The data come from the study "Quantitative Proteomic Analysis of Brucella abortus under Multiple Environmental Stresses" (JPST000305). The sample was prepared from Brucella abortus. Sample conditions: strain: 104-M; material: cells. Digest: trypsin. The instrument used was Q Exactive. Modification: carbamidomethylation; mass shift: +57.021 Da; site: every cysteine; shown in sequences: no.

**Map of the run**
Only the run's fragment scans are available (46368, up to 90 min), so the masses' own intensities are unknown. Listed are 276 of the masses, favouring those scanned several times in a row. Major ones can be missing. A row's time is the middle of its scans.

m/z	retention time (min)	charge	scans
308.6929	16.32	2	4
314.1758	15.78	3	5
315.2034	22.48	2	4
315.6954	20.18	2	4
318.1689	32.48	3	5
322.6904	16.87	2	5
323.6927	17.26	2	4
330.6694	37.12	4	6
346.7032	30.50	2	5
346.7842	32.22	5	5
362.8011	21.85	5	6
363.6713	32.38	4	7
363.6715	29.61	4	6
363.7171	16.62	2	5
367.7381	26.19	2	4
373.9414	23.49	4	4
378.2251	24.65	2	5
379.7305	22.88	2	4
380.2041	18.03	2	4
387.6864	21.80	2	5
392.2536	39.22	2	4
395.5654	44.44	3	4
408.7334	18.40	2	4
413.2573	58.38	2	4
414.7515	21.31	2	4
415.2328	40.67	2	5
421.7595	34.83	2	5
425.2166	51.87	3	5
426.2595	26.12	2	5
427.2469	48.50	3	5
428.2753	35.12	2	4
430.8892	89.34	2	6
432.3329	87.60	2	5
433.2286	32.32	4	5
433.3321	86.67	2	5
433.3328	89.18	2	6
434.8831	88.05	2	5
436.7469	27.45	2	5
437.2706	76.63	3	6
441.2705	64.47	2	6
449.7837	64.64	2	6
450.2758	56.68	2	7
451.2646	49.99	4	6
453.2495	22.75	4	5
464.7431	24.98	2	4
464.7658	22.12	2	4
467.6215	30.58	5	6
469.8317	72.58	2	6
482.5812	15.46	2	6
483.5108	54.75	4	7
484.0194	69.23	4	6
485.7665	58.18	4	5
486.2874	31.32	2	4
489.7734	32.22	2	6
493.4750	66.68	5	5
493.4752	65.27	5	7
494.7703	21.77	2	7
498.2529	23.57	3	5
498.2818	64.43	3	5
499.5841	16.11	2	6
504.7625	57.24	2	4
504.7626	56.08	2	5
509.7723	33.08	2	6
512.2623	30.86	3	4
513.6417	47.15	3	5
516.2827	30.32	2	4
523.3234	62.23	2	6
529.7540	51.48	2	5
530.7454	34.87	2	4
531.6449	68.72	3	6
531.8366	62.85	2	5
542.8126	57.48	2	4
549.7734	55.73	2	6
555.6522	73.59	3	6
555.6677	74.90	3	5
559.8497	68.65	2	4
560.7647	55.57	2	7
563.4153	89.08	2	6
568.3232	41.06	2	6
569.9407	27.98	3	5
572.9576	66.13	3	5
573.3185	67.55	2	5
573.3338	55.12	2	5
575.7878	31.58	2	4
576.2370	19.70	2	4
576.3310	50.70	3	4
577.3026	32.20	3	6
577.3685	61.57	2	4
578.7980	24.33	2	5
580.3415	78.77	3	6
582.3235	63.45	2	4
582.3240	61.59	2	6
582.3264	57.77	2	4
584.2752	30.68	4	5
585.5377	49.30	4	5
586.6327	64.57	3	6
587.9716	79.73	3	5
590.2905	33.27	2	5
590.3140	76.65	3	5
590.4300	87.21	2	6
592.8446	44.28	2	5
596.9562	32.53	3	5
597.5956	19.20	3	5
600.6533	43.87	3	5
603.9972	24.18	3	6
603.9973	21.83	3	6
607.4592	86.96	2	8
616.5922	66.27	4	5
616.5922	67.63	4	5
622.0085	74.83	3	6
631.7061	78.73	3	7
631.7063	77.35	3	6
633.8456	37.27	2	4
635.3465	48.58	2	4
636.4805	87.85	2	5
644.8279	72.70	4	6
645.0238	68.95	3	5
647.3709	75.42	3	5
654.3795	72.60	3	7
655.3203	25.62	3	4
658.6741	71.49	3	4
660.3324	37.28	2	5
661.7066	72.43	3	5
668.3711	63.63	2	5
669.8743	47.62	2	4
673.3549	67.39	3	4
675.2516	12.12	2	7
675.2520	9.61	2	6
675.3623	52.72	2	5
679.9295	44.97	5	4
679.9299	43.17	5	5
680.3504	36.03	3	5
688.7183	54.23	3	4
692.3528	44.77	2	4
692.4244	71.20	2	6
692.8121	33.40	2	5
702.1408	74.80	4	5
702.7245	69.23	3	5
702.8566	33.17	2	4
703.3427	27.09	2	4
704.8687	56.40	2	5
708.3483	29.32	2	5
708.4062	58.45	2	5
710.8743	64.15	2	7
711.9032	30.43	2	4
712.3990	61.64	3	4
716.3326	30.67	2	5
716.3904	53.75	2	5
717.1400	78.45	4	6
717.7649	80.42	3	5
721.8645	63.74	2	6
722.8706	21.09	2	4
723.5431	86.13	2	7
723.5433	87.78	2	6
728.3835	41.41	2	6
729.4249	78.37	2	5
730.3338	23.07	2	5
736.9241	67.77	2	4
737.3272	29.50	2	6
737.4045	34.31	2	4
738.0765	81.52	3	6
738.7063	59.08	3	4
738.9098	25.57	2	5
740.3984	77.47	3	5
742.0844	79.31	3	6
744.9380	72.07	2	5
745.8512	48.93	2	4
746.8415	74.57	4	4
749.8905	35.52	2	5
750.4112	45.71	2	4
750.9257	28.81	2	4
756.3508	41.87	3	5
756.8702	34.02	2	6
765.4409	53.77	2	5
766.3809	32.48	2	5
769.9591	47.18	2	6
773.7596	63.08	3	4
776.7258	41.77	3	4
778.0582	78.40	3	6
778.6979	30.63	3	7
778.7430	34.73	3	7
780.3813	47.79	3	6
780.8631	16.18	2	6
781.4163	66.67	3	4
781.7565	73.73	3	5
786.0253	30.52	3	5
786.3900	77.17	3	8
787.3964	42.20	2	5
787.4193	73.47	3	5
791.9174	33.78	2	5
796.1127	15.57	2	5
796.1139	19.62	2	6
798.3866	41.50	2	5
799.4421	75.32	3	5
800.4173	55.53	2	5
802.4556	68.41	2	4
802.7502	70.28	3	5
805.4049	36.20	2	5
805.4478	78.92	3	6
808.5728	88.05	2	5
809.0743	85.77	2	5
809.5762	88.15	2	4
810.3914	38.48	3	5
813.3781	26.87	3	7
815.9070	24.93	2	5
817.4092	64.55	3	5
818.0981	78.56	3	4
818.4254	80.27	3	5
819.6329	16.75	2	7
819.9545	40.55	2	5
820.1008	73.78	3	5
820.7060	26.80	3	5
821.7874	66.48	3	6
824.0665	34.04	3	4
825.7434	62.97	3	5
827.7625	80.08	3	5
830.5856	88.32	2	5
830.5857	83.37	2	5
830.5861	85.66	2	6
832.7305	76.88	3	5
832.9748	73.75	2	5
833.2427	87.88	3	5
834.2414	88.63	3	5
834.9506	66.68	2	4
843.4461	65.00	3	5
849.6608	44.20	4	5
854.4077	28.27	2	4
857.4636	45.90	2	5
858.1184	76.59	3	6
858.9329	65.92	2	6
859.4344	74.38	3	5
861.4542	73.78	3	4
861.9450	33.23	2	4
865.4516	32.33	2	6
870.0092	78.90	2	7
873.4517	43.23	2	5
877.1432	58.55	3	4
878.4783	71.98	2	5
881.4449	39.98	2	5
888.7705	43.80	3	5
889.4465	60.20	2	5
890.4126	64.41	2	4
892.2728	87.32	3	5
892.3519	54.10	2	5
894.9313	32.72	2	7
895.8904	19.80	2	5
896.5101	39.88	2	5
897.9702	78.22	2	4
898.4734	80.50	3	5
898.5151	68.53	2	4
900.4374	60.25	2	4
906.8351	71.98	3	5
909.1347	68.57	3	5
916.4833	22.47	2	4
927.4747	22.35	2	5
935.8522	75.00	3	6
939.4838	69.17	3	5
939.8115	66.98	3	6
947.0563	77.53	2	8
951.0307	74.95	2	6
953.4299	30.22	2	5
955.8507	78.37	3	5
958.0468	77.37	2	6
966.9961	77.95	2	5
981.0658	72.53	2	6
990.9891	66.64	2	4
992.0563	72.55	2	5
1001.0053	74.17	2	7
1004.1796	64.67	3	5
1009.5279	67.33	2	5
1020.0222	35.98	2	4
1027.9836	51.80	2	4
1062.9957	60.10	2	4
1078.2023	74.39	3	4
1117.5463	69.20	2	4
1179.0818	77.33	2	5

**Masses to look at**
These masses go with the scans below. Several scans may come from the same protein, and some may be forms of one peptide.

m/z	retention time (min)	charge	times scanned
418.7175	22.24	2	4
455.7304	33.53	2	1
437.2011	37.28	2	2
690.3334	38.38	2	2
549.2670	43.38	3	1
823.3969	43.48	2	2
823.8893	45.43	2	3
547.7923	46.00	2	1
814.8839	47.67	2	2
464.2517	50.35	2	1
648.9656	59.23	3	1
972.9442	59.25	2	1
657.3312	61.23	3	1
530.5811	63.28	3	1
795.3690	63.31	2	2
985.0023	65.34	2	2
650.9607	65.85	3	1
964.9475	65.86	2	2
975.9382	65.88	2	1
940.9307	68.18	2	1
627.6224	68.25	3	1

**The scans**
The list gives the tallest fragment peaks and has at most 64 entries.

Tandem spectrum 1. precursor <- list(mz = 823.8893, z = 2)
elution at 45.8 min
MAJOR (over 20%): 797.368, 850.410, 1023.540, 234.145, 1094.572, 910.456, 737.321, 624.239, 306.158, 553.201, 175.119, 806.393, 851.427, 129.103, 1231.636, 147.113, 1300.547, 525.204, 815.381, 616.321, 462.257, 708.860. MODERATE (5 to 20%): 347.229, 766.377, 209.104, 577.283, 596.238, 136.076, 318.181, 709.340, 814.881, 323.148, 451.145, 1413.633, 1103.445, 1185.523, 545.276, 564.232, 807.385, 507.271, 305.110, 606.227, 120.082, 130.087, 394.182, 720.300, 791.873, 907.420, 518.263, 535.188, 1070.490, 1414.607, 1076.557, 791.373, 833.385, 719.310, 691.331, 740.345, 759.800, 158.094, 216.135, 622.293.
Interpretation: DN(+0.98)GQHALIGYDDLSK
Match confidence: near certain
Labelled peaks:
y_1	147.113
y_2	234.145
y_3	347.229
y_4	462.257
y_5	577.283
y_6	740.345
y_7	797.368
y_8	910.456
y_9	1023.540
y_10	1094.572
y_11	1231.636
y_11^2+	616.321
y_13^2+	708.860
y_14^2+	766.377
b_5	553.201
b_6	624.239
b_7	737.321
b_8	850.410
b_9	907.420
b_10	1070.490
b_11	1185.523
b_12	1300.547
b_13	1413.633
y_1-H2O	129.103
y_1-NH3	130.087
y_2-H2O	216.135
y_10-H2O	1076.557
b_5-H2O	535.188
b_6-H2O	606.227
b_7-H2O	719.310
b_7-NH3	720.300
b_8-NH3	833.385
a_5	525.204
precursor-H2O^2+	814.881
precursor-NH3^2+	815.381
int HA	209.104
int GQH	323.148
int GQHA	394.182
int GYDD	451.145
immonium Y	136.076

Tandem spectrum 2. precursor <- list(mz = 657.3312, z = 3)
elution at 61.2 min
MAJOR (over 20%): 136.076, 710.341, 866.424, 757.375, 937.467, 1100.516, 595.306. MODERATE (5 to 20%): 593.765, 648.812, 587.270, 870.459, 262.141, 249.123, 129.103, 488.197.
Interpretation: TEEQVAVIYAGVN(+0.98)GYLDK
Match confidence: near certain
Labelled peaks:
y_2	262.141
y_5	595.306
y_6	710.341
y_8	866.424
y_9	937.467
y_10	1100.516
b_4	488.197
b_5	587.270
b_7	757.375
b_8	870.459
y_1-H2O	129.103
immonium Y	136.076

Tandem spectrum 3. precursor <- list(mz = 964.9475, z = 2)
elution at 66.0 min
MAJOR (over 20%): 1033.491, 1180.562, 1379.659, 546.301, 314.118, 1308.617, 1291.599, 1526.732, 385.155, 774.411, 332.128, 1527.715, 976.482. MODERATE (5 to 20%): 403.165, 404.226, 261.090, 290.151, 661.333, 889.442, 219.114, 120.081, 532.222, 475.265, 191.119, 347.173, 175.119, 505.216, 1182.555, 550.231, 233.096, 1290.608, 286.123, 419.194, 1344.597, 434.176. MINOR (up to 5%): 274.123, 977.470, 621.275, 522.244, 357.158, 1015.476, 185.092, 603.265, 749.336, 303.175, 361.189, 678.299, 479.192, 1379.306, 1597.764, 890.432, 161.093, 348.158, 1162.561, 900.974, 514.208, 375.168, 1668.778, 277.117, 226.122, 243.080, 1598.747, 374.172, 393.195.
Interpretation: EMAAFAQFGSDLDAATQR
Match confidence: near certain
Labelled peaks:
y_1	175.119
y_2	303.175
y_3	404.226
y_4	475.265
y_5	546.301
y_6	661.333
y_7	774.411
y_8	889.442
y_9	976.482
y_10	1033.491
y_11	1180.562
y_12	1308.617
y_13	1379.659
y_14	1526.732
y_15	1597.764
y_16	1668.778
b_2	261.090
b_3	332.128
b_4	403.165
b_5	550.231
b_6	621.275
b_7	749.336
y_10-H2O	1015.476
y_11-H2O	1162.561
y_12-H2O	1290.608
y_12-NH3	1291.599
b_2-H2O	243.080
b_3-H2O	314.118
b_4-H2O	385.155
b_5-H2O	532.222
b_6-H2O	603.265
a_2	233.096
a_4	375.168
int AF-CO	191.119
int AF	219.114
int MAA	274.123
int AAF	290.151
int FAQ	347.173
int AAFA	361.189
immonium F	120.081

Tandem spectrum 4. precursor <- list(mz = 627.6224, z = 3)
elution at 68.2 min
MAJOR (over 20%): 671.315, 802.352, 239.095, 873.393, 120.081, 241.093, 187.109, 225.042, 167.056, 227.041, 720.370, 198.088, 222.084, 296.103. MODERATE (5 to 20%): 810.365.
Interpretation: QYLAPFAGCAMGEYFR
Match confidence: very likely
Labelled peaks:
y_5	671.315
y_6	802.352
y_7	873.393
b_6	720.370
immonium F	120.081

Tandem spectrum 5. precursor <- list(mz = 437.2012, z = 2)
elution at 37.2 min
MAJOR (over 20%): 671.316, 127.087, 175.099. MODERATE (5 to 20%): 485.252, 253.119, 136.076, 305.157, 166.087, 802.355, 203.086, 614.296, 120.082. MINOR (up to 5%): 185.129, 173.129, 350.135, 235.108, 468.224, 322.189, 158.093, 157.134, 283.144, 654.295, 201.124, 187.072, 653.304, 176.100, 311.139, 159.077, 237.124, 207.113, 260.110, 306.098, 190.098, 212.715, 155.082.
Interpretation: AMGEYFR
Match confidence: near certain
Labelled peaks:
y_2	322.189
y_3	485.252
y_4	614.296
y_5	671.316
y_6	802.355
b_2	203.086
b_3	260.110
y_1-NH3	158.093
y_3-NH3	468.224
y_5-H2O	653.304
y_5-NH3	654.295
int GE-CO	159.077
int GE	187.072
int YF-CO	283.144
int YF	311.139
int GEY	350.135
immonium F	120.082
immonium Y	136.076

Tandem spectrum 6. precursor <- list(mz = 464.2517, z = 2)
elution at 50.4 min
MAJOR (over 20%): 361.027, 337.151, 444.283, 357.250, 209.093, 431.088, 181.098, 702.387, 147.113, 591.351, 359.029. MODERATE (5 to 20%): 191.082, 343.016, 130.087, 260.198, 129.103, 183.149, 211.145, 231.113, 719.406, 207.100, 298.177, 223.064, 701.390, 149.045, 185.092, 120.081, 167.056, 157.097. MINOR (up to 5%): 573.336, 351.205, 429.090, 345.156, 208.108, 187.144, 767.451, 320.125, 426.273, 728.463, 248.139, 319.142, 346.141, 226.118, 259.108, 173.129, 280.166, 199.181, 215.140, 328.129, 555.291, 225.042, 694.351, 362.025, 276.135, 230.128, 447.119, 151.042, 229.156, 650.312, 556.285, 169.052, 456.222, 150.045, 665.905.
Interpretation: (-17.03)-QPQFSPLK
Match confidence: near certain
Labelled peaks:
y_1	147.113
y_2	260.198
y_3	357.250
y_4	444.283
y_5	591.351
y_6	719.406
b_2	209.093
b_3	337.151
y_1-H2O	129.103
y_1-NH3	130.087
y_4-H2O	426.273
y_5-H2O	573.336
y_6-NH3	702.387
y_6-H2O^2+	351.205
b_2-H2O	191.082
b_3-H2O	319.142
b_3-NH3	320.125
a_2	181.098
int SP-CO	157.097
int PL-CO	183.149
int SP	185.092
int PL	211.145
int PQ	226.118
int QF-CO	248.139
int QF	276.135
int SPL-H2O	280.166
int SPL	298.177
immonium F	120.081

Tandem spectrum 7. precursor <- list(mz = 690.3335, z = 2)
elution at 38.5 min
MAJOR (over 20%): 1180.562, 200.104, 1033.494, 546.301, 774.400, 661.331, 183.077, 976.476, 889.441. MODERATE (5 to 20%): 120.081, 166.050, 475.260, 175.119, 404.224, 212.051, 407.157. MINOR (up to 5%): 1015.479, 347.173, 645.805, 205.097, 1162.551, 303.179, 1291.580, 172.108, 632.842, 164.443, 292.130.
Compared with scan 3, this peptide measures about 549.23 Da lighter. Shared peaks include that scan's y_3, y_4, y_5, y_6, y_8, y_9, y_10 and y_11. Shifted by that mass: that scan's b_7 to 200.104 (b_2 here).
Interpretation: AQFGSDLDAATQR
Match confidence: near certain
Labelled peaks:
y_1	175.119
y_2	303.179
y_3	404.224
y_4	475.260
y_5	546.301
y_6	661.331
y_8	889.441
y_9	976.476
y_10	1033.494
y_11	1180.562
b_2	200.104
b_3	347.173
y_10-H2O	1015.479
y_11-H2O	1162.551
y_12-H2O^2+	645.805
b_2-NH3	183.077
a_2	172.108
int FG	205.097
int FGS	292.130
int FGSD	407.157
immonium F	120.081

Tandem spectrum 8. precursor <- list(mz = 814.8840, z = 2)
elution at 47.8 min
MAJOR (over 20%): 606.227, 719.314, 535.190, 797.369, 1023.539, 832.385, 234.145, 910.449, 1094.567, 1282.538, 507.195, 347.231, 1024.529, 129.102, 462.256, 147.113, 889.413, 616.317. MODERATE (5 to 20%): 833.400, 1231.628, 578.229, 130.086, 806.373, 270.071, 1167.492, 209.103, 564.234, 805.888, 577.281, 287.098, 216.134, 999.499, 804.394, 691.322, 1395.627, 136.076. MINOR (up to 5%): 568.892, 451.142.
Against scan 1, this peptide measures about 18.01 Da lighter. Shared peaks include scan 1's y_4, y_5, y_7, y_8, y_9, y_10, y_11 and y_11^2+. Moved by the same mass: that scan's b_5 to 535.190, b_6 to 606.227, b_7 to 719.314, b_8 to 832.385, b_9 to 889.413.
Interpretation: DN(-17.03)GQHALIGYDDLSK
Match confidence: likely
Could also be: DNGQ(-17.03)HALIGYDDLSK (long shot)
Labelled peaks, taking the likeliest candidate:
y_1	147.113
y_2	234.145
y_3	347.231
y_4	462.256
y_5	577.281
y_7	797.369
y_8	910.449
y_9	1023.539
y_10	1094.567
y_11	1231.628
y_11^2+	616.317
b_3	270.071
b_5	535.190
b_6	606.227
b_7	719.314
b_8	832.385
b_9	889.413
b_11	1167.492
b_12	1282.538
b_13	1395.627
y_1-H2O	129.102
y_1-NH3	130.086
y_2-H2O	216.134
a_5	507.195
a_6	578.229
precursor-H2O^2+	805.888
precursor-NH3^2+	806.373
int HA	209.103
immonium Y	136.076

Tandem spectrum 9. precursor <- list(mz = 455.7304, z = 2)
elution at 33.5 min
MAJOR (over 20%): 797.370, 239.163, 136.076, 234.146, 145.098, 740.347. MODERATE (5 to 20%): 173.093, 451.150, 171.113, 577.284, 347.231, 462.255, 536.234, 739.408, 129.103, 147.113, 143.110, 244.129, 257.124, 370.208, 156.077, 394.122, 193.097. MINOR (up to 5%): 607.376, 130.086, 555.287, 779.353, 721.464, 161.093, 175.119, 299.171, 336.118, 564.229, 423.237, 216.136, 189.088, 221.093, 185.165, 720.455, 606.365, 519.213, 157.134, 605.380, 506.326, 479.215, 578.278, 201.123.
Compared with scan 1, the neutral mass is about 736.32 Da lighter. Recurring here: scan 1's y_1, y_2, y_3, y_4, y_5, y_6 and y_7. Moved by the same mass: scan 1's b_12 to 564.229 (b_5 here).
Interpretation: IGYDDLSK
Match confidence: near certain
Labelled peaks:
y_1	147.113
y_2	234.146
y_3	347.231
y_4	462.255
y_5	577.284
y_6	740.347
y_7	797.370
b_2	171.113
b_5	564.229
y_1-H2O	129.103
y_1-NH3	130.086
y_2-H2O	216.136
y_7-H2O	779.353
a_5	536.234
int GY-CO	193.097
int LS	201.123
int GY	221.093
int GYD	336.118
int GYDD	451.150
immonium Y	136.076

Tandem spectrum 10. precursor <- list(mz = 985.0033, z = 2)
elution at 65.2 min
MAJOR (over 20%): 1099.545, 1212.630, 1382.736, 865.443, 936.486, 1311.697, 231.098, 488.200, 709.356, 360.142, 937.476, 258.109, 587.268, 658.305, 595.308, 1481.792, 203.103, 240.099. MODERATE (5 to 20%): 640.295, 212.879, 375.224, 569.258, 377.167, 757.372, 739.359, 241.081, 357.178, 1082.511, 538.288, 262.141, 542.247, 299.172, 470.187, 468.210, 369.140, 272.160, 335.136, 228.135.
Against scan 2, the neutral mass is about 0.98 Da lighter. Recurring here: that scan's b_4, b_5, b_7, y_2 and y_5. Moved by the same mass: that scan's y_6 to 709.356, y_8 to 865.443, y_9 to 936.486, y_10 to 1099.545.
Interpretation: TEEQVAVIYAGVNGYLDK
Match confidence: near certain
Labelled peaks:
y_2	262.141
y_3	375.224
y_4	538.288
y_5	595.308
y_6	709.356
y_8	865.443
y_9	936.486
y_10	1099.545
y_11	1212.630
y_12	1311.697
y_13	1382.736
y_14	1481.792
b_2	231.098
b_3	360.142
b_4	488.200
b_5	587.268
b_6	658.305
b_7	757.372
y_10-NH3	1082.511
b_4-H2O	470.187
b_5-H2O	569.258
b_6-H2O	640.295
b_7-H2O	739.359
a_2	203.103
int QV	228.135
int EQ-H2O	240.099
int EQ	258.109
int QVA	299.172
int NGY	335.136
int EQV	357.178

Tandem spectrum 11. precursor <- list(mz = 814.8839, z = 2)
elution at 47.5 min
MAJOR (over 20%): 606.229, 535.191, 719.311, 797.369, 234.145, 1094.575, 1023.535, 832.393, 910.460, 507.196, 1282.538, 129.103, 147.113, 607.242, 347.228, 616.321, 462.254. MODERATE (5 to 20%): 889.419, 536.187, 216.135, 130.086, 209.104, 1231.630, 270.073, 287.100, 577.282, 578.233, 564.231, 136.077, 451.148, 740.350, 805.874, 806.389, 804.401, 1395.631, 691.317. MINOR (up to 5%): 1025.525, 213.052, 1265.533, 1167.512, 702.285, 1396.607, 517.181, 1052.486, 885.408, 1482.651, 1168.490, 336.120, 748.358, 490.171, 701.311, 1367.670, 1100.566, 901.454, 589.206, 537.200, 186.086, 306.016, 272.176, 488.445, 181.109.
Against scan 1, the neutral mass is about 18.01 Da lighter. Shared peaks include scan 1's y_5, y_6, y_7, y_8, y_9, y_10, y_11 and y_11^2+. Moved by the same mass: scan 1's b_5 to 535.191, b_6 to 606.229, b_7 to 719.311, b_8 to 832.393, b_9 to 889.419.
Interpretation: DN(-17.03)GQHALIGYDDLSK
Match confidence: likely
Labelled peaks:
y_1	147.113
y_2	234.145
y_3	347.228
y_4	462.254
y_5	577.282
y_6	740.350
y_7	797.369
y_8	910.460
y_9	1023.535
y_10	1094.575
y_11	1231.630
y_11^2+	616.321
b_2	213.052
b_3	270.073
b_5	535.191
b_6	606.229
b_7	719.311
b_8	832.393
b_9	889.419
b_10	1052.486
b_11	1167.512
b_12	1282.538
b_13	1395.631
b_14	1482.651
y_1-H2O	129.103
y_1-NH3	130.086
y_2-H2O	216.135
y_14-H2O^2+	748.358
b_5-H2O	517.181
b_6-NH3	589.206
b_7-H2O	701.311
b_7-NH3	702.285
a_5	507.196
a_6	578.233
a_7	691.317
a_8	804.401
precursor-H2O^2+	805.874
int HA-CO	181.109
int GQ	186.086
int HA	209.104
int GYD	336.120
int GYDD	451.148
immonium Y	136.077

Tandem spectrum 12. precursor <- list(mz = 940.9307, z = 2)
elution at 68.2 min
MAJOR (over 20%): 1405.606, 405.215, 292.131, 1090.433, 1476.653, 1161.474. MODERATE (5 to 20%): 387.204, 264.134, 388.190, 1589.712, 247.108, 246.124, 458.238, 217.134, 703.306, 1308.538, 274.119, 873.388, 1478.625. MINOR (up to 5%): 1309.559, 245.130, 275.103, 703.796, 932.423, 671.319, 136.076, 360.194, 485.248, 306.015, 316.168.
Interpretation: QYLAPFAGCAMGEYFR
Match confidence: near certain
Labelled peaks:
y_3	485.248
y_5	671.319
y_7	873.388
y_9	1090.433
y_10	1161.474
y_11	1308.538
y_12	1405.606
y_12^2+	703.306
y_13	1476.653
y_14	1589.712
b_2	292.131
b_3	405.215
b_2-H2O	274.119
b_2-NH3	275.103
b_3-H2O	387.204
b_3-NH3	388.190
b_4-H2O	458.238
a_2	264.134
precursor-NH3^2+	932.423
int PF-CO	217.134
int PF	245.130
int APF	316.168
immonium Y	136.076

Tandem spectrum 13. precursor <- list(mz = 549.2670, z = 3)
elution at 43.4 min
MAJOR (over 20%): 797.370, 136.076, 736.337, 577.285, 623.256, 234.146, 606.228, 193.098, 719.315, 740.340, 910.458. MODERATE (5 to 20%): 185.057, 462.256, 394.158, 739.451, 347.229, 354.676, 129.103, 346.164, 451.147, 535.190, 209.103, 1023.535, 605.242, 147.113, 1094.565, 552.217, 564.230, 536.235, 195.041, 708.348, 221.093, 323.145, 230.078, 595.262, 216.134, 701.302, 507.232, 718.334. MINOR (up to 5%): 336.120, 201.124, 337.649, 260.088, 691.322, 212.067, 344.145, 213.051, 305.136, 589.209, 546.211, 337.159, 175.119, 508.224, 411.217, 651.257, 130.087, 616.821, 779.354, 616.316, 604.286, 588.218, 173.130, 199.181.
Against scan 1, the neutral mass is about 0.98 Da lighter. Shared peaks include that scan's y_4, y_5, y_6, y_7, y_8, y_9, y_10 and y_11^2+. Shifted by that mass: scan 1's b_5 to 552.217, b_6 to 623.256, b_7 to 736.337.
Interpretation: DNGQHALIGYDDLSK
Match confidence: near certain
Labelled peaks:
y_1	147.113
y_2	234.146
y_3	347.229
y_4	462.256
y_5	577.285
y_6	740.340
y_7	797.370
y_8	910.458
y_9	1023.535
y_10	1094.565
y_11^2+	616.316
b_2	230.078
b_5	552.217
b_6	623.256
b_7	736.337
y_1-H2O	129.103
y_1-NH3	130.087
y_2-H2O	216.134
y_7-H2O	779.354
b_2-H2O	212.067
b_2-NH3	213.051
b_5-NH3	535.190
b_6-H2O	605.242
b_6-NH3	606.228
b_7-H2O	718.334
b_7-NH3	719.315
a_6	595.262
a_7	708.348
int LS-CO	173.130
int GY-CO	193.098
int LS	201.124
int HA	209.103
int GY	221.093
int GQH	323.145
int GYD	336.120
int DDL	344.145
int GYDD	451.147
immonium Y	136.076
y_11^2+ isotope	616.821

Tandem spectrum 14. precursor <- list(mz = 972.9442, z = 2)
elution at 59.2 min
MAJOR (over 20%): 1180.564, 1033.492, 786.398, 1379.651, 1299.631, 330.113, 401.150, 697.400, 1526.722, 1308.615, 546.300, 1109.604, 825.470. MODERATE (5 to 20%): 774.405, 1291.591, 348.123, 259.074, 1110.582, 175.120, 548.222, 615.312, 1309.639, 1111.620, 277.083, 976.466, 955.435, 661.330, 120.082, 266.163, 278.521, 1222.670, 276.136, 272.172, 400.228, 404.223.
Against scan 3, this peptide measures about 15.99 Da heavier. Recurring here: that scan's y_6, y_7, y_9, y_10, y_11, y_12, y_13 and y_14. Shifted by that mass: that scan's b_2 to 277.083, b_3 to 348.123.
Interpretation: EM(+15.99)AAFAQFGSDLDAATQR
Match confidence: near certain
Labelled peaks:
y_1	175.120
y_3	404.223
y_5	546.300
y_6	661.330
y_7	774.405
y_9	976.466
y_10	1033.492
y_11	1180.564
y_12	1308.615
y_13	1379.651
y_14	1526.722
b_2	277.083
b_3	348.123
y_12-NH3	1291.591
b_2-H2O	259.074
b_3-H2O	330.113
b_4-H2O	401.150
b_5-H2O	548.222
int QF	276.136
immonium F	120.082

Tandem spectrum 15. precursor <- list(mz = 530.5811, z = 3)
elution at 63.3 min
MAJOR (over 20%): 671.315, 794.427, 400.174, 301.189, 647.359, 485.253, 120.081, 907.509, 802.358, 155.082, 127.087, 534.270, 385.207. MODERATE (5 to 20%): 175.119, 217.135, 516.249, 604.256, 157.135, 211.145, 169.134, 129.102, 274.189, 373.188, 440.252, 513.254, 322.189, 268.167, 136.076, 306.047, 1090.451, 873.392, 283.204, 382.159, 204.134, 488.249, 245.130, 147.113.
Against scan 4, this peptide measures about 291.12 Da lighter. The peaks in common include that scan's y_5, y_6 and y_7.
Interpretation: LAPFAGCAMGEYFR
Match confidence: near certain
Labelled peaks:
y_1	175.119
y_2	322.189
y_3	485.253
y_5	671.315
y_6	802.358
y_7	873.392
y_9	1090.451
a_2	157.135
int PFAG	373.188
int PFAGCA	604.256
immonium F	120.081
immonium Y	136.076

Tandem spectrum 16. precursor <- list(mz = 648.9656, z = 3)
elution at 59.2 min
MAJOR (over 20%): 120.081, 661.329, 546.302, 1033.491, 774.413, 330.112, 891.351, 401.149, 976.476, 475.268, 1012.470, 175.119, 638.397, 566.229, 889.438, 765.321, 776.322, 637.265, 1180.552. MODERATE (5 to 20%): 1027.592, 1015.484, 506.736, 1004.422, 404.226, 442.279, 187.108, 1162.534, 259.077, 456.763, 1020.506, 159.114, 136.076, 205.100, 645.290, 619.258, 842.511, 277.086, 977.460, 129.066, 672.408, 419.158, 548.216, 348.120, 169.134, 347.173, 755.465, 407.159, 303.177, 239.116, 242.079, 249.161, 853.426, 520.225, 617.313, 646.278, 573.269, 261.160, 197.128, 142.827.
The same neutral mass as scan 14, in a different charge state and at about the same time. Recurring here: scan 14's y_1, y_3, y_5, y_6, y_7, y_9, y_10 and y_11.
Interpretation: EM(+15.99)AAFAQFGSDLDAATQR
Match confidence: near certain
Labelled peaks:
y_1	175.119
y_2	303.177
y_3	404.226
y_4	475.268
y_5	546.302
y_6	661.329
y_7	774.413
y_8	889.438
y_9	976.476
y_10	1033.491
y_11	1180.552
b_2	277.086
b_3	348.120
b_4	419.158
b_5	566.229
b_6	637.265
b_7	765.321
y_10-H2O	1015.484
y_11-H2O	1162.534
b_2-H2O	259.077
b_3-H2O	330.112
b_4-H2O	401.149
b_5-H2O	548.216
b_6-CH4SO	573.269
b_6-H2O	619.258
int FAQ	347.173
int FGSD	407.159
immonium F	120.081

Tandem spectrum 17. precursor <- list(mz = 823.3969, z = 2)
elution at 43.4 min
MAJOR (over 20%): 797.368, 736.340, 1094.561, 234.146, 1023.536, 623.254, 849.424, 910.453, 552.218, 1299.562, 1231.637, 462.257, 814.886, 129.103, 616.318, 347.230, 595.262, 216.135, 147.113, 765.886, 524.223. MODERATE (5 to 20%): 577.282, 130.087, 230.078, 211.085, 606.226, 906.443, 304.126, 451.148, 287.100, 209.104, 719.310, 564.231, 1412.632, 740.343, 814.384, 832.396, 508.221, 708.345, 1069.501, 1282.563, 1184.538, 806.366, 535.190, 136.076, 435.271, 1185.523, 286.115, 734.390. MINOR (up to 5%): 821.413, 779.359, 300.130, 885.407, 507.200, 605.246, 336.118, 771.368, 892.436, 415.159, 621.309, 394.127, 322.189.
The same neutral mass as scan 13, at another charge and at about the same time. The peaks in common include scan 13's y_3, y_4, y_5, y_6, y_7, y_8, y_9 and y_11^2+.
Interpretation: DNGQHALIGYDDLSK
Match confidence: near certain
Labelled peaks:
y_1	147.113
y_2	234.146
y_3	347.230
y_4	462.257
y_5	577.282
y_6	740.343
y_7	797.368
y_8	910.453
y_9	1023.536
y_11	1231.637
y_11^2+	616.318
y_14^2+	765.886
b_2	230.078
b_3	287.100
b_4	415.159
b_5	552.218
b_6	623.254
b_7	736.340
b_8	849.424
b_9	906.443
b_10	1069.501
b_11	1184.538
b_12	1299.562
y_1-H2O	129.103
y_1-NH3	130.087
y_2-H2O	216.135
y_7-H2O	779.359
y_8-H2O	892.436
b_5-NH3	535.190
b_6-H2O	605.246
b_6-NH3	606.226
b_7-NH3	719.310
b_8-NH3	832.396
a_5	524.223
a_6	595.262
a_7	708.345
precursor-H2O^2+	814.384
precursor-NH3^2+	814.886
int HA	209.104
int NGQ	300.130
int HAL	322.189
int GYD	336.118
int YDD	394.127
int HALI	435.271
int GYDD	451.148
immonium Y	136.076

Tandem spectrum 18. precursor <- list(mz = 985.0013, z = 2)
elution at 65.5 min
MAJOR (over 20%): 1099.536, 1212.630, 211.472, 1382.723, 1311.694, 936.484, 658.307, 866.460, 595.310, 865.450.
Same precursor as scan 10 and at about the same time. Shared peaks include scan 10's b_6, y_5, y_8, y_9, y_10, y_11, y_12 and y_13.
Interpretation: TEEQVAVIYAGVNGYLDK
Match confidence: very likely
Labelled peaks:
y_5	595.310
y_8	865.450
y_9	936.484
y_10	1099.536
y_11	1212.630
y_12	1311.694
y_13	1382.723
b_6	658.307

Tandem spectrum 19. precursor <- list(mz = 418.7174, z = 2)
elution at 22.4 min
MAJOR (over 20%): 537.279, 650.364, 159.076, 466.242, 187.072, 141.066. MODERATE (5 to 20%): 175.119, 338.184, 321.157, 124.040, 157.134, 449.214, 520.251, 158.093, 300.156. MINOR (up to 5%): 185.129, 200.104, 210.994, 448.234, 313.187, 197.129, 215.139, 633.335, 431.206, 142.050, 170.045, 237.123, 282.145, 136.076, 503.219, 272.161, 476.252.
Interpretation: GELAQYR
Match confidence: near certain
Labelled peaks:
y_1	175.119
y_2	338.184
y_3	466.242
y_4	537.279
y_5	650.364
b_2	187.072
b_3	300.156
y_1-NH3	158.093
y_2-NH3	321.157
y_3-H2O	448.234
y_3-NH3	449.214
y_4-NH3	520.251
y_5-NH3	633.335
b_3-H2O	282.145
a_2	159.076
a_3	272.161
int LA-CO	157.134
int LA	185.129
int AQ	200.104
int LAQ	313.187
int LAQY	476.252
immonium Y	136.076

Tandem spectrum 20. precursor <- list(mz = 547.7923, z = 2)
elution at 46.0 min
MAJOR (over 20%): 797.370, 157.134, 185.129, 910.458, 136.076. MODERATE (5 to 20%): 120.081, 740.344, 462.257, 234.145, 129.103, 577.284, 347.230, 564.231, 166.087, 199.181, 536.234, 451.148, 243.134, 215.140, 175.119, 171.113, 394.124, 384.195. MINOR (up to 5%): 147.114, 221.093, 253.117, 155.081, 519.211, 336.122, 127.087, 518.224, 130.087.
Relative to scan 9, this peptide measures about 184.12 Da heavier. Shared peaks include scan 9's y_1, y_2, y_3, y_4, y_5, y_6 and y_7.
Interpretation: ALIGYDDLSK
Match confidence: near certain
Labelled peaks:
y_1	147.114
y_2	234.145
y_3	347.230
y_4	462.257
y_5	577.284
y_6	740.344
y_7	797.370
y_8	910.458
b_2	185.129
y_1-H2O	129.103
y_1-NH3	130.087
a_2	157.134
int IG	171.113
int GY	221.093
int GYD	336.122
int YDD	394.124
int GYDD	451.148
immonium Y	136.076

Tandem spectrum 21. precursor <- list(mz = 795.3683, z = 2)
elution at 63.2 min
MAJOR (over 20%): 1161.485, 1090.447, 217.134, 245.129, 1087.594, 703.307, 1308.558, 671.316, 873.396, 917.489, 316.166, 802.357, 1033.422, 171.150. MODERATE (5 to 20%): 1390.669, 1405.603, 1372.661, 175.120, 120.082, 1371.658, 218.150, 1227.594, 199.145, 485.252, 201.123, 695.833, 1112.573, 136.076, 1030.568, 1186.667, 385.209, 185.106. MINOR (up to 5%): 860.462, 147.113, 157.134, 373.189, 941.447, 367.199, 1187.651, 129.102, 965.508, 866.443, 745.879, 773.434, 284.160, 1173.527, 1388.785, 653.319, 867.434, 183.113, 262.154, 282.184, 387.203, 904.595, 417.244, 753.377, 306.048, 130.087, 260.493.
Same neutral mass as scan 15, in a different charge state and at about the same time. The peaks in common include that scan's y_1, y_3, y_5, y_6, y_7 and y_9.
Interpretation: LAPFAGCAMGEYFR
Match confidence: near certain
Labelled peaks:
y_1	175.120
y_3	485.252
y_5	671.316
y_6	802.357
y_7	873.396
y_8	1033.422
y_9	1090.447
y_10	1161.485
y_11	1308.558
y_12	1405.603
y_12^2+	703.307
b_3	282.184
a_2	157.134
int PF-CO	217.134
int PF	245.129
int APF	316.166
int PFAG	373.189
int APFA	387.203
immonium F	120.082
immonium Y	136.076

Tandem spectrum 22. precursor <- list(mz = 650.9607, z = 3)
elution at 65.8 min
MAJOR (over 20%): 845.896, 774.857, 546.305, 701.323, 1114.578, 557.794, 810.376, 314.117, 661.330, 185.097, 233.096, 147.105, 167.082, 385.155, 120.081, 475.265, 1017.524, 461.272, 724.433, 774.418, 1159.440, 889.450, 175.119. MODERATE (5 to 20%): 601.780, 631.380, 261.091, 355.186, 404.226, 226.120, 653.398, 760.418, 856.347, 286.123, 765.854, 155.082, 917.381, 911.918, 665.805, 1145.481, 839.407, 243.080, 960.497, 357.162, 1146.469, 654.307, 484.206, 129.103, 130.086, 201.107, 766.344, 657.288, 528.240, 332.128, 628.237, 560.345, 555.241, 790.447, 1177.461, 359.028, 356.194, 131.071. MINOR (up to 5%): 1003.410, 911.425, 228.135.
Relative to scan 3, this peptide measures about 21.98 Da heavier. Recurring here: scan 3's b_2, b_3, y_1, y_3, y_4, y_5, y_6 and y_7. Shifted by that mass: scan 3's y_8 to 911.425.
Interpretation: EMAAFAQFGSDLDAATQR + a sodium ion in place of a proton (+21.982 Da) (site open)
Match confidence: very likely
Labelled peaks:
y_1	175.119
y_3	404.226
y_4	475.265
y_5	546.305
y_6	661.330
y_7	774.418
y_8	911.425
y_10^2+	528.240
y_11^2+	601.780
y_12^2+	665.805
y_13^2+	701.323
y_14^2+	774.857
y_15^2+	810.376
y_16^2+	845.896
b_2	261.091
b_3	332.128
b_11	1177.461
y_12-NH3^2+	657.288
y_14-H2O^2+	765.854
y_14-NH3^2+	766.344
b_2-H2O	243.080
b_3-H2O	314.117
b_4-H2O	385.155
b_11-H2O	1159.440
a_2	233.096
immonium F	120.081

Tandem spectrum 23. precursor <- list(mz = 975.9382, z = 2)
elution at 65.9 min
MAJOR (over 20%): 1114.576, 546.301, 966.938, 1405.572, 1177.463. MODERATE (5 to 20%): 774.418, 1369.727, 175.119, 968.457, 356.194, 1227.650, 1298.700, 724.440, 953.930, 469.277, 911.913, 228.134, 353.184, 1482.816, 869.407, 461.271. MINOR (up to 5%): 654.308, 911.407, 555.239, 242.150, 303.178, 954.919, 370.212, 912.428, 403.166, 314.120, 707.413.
Interpretation: EMAAFAQFGSDLDAATQR plus a sodium ion in place of a proton (+21.982 Da), site not determined
Match confidence: toss-up
Labelled peaks:
y_1	175.119
y_2	303.178
y_5	546.301
y_7	774.418
b_4	403.166
b_11	1177.463
b_13	1405.572
b_3-H2O	314.120
precursor-H2O^2+	966.938

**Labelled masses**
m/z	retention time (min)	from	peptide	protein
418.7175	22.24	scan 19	GELAQYR	atpA
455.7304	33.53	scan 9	IGYDDLSK	atpA
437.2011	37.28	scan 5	AMGEYFR	atpA
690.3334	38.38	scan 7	AQFGSDLDAATQR	atpA
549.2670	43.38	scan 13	DNGQHALIGYDDLSK	atpA
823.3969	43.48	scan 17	DNGQHALIGYDDLSK	atpA
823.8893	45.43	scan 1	DN(+0.98)GQHALIGYDDLSK	atpA
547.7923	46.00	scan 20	ALIGYDDLSK	atpA
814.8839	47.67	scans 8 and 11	DN(-17.03)GQHALIGYDDLSK (uncertain)	atpA, if the peptide is right
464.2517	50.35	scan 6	(-17.03)-QPQFSPLK	atpA
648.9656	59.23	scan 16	EM(+15.99)AAFAQFGSDLDAATQR	atpA
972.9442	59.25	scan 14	EM(+15.99)AAFAQFGSDLDAATQR	atpA
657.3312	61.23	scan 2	TEEQVAVIYAGVN(+0.98)GYLDK	atpA
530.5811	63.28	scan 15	LAPFAGCAMGEYFR	atpA
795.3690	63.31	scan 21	LAPFAGCAMGEYFR	atpA
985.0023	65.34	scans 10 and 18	TEEQVAVIYAGVNGYLDK	atpA
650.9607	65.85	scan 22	EMAAFAQFGSDLDAATQR plus a sodium ion in place of a proton (+21.982 Da), site not determined	atpA
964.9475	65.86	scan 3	EMAAFAQFGSDLDAATQR	atpA
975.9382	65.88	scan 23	EMAAFAQFGSDLDAATQR with a sodium ion in place of a proton (+21.982 Da); the site is not settled (only a guess)	atpA, if the peptide is right
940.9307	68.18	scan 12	QYLAPFAGCAMGEYFR	atpA
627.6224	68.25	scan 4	QYLAPFAGCAMGEYFR	atpA

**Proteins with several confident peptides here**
- Scans 1, 2, 3, 4, 5, 6, 7, 9, 10, 12, 13, 14, 15, 16, 17, 18, 19, 20, 21 and 22: 11 peptides of ATP synthase subunit alpha (atpA, Q57B86). These scans cover residues 243-273, 392-416 and 430-455 of its 509 residues. Scans 8, 11 and 23 may belong here too.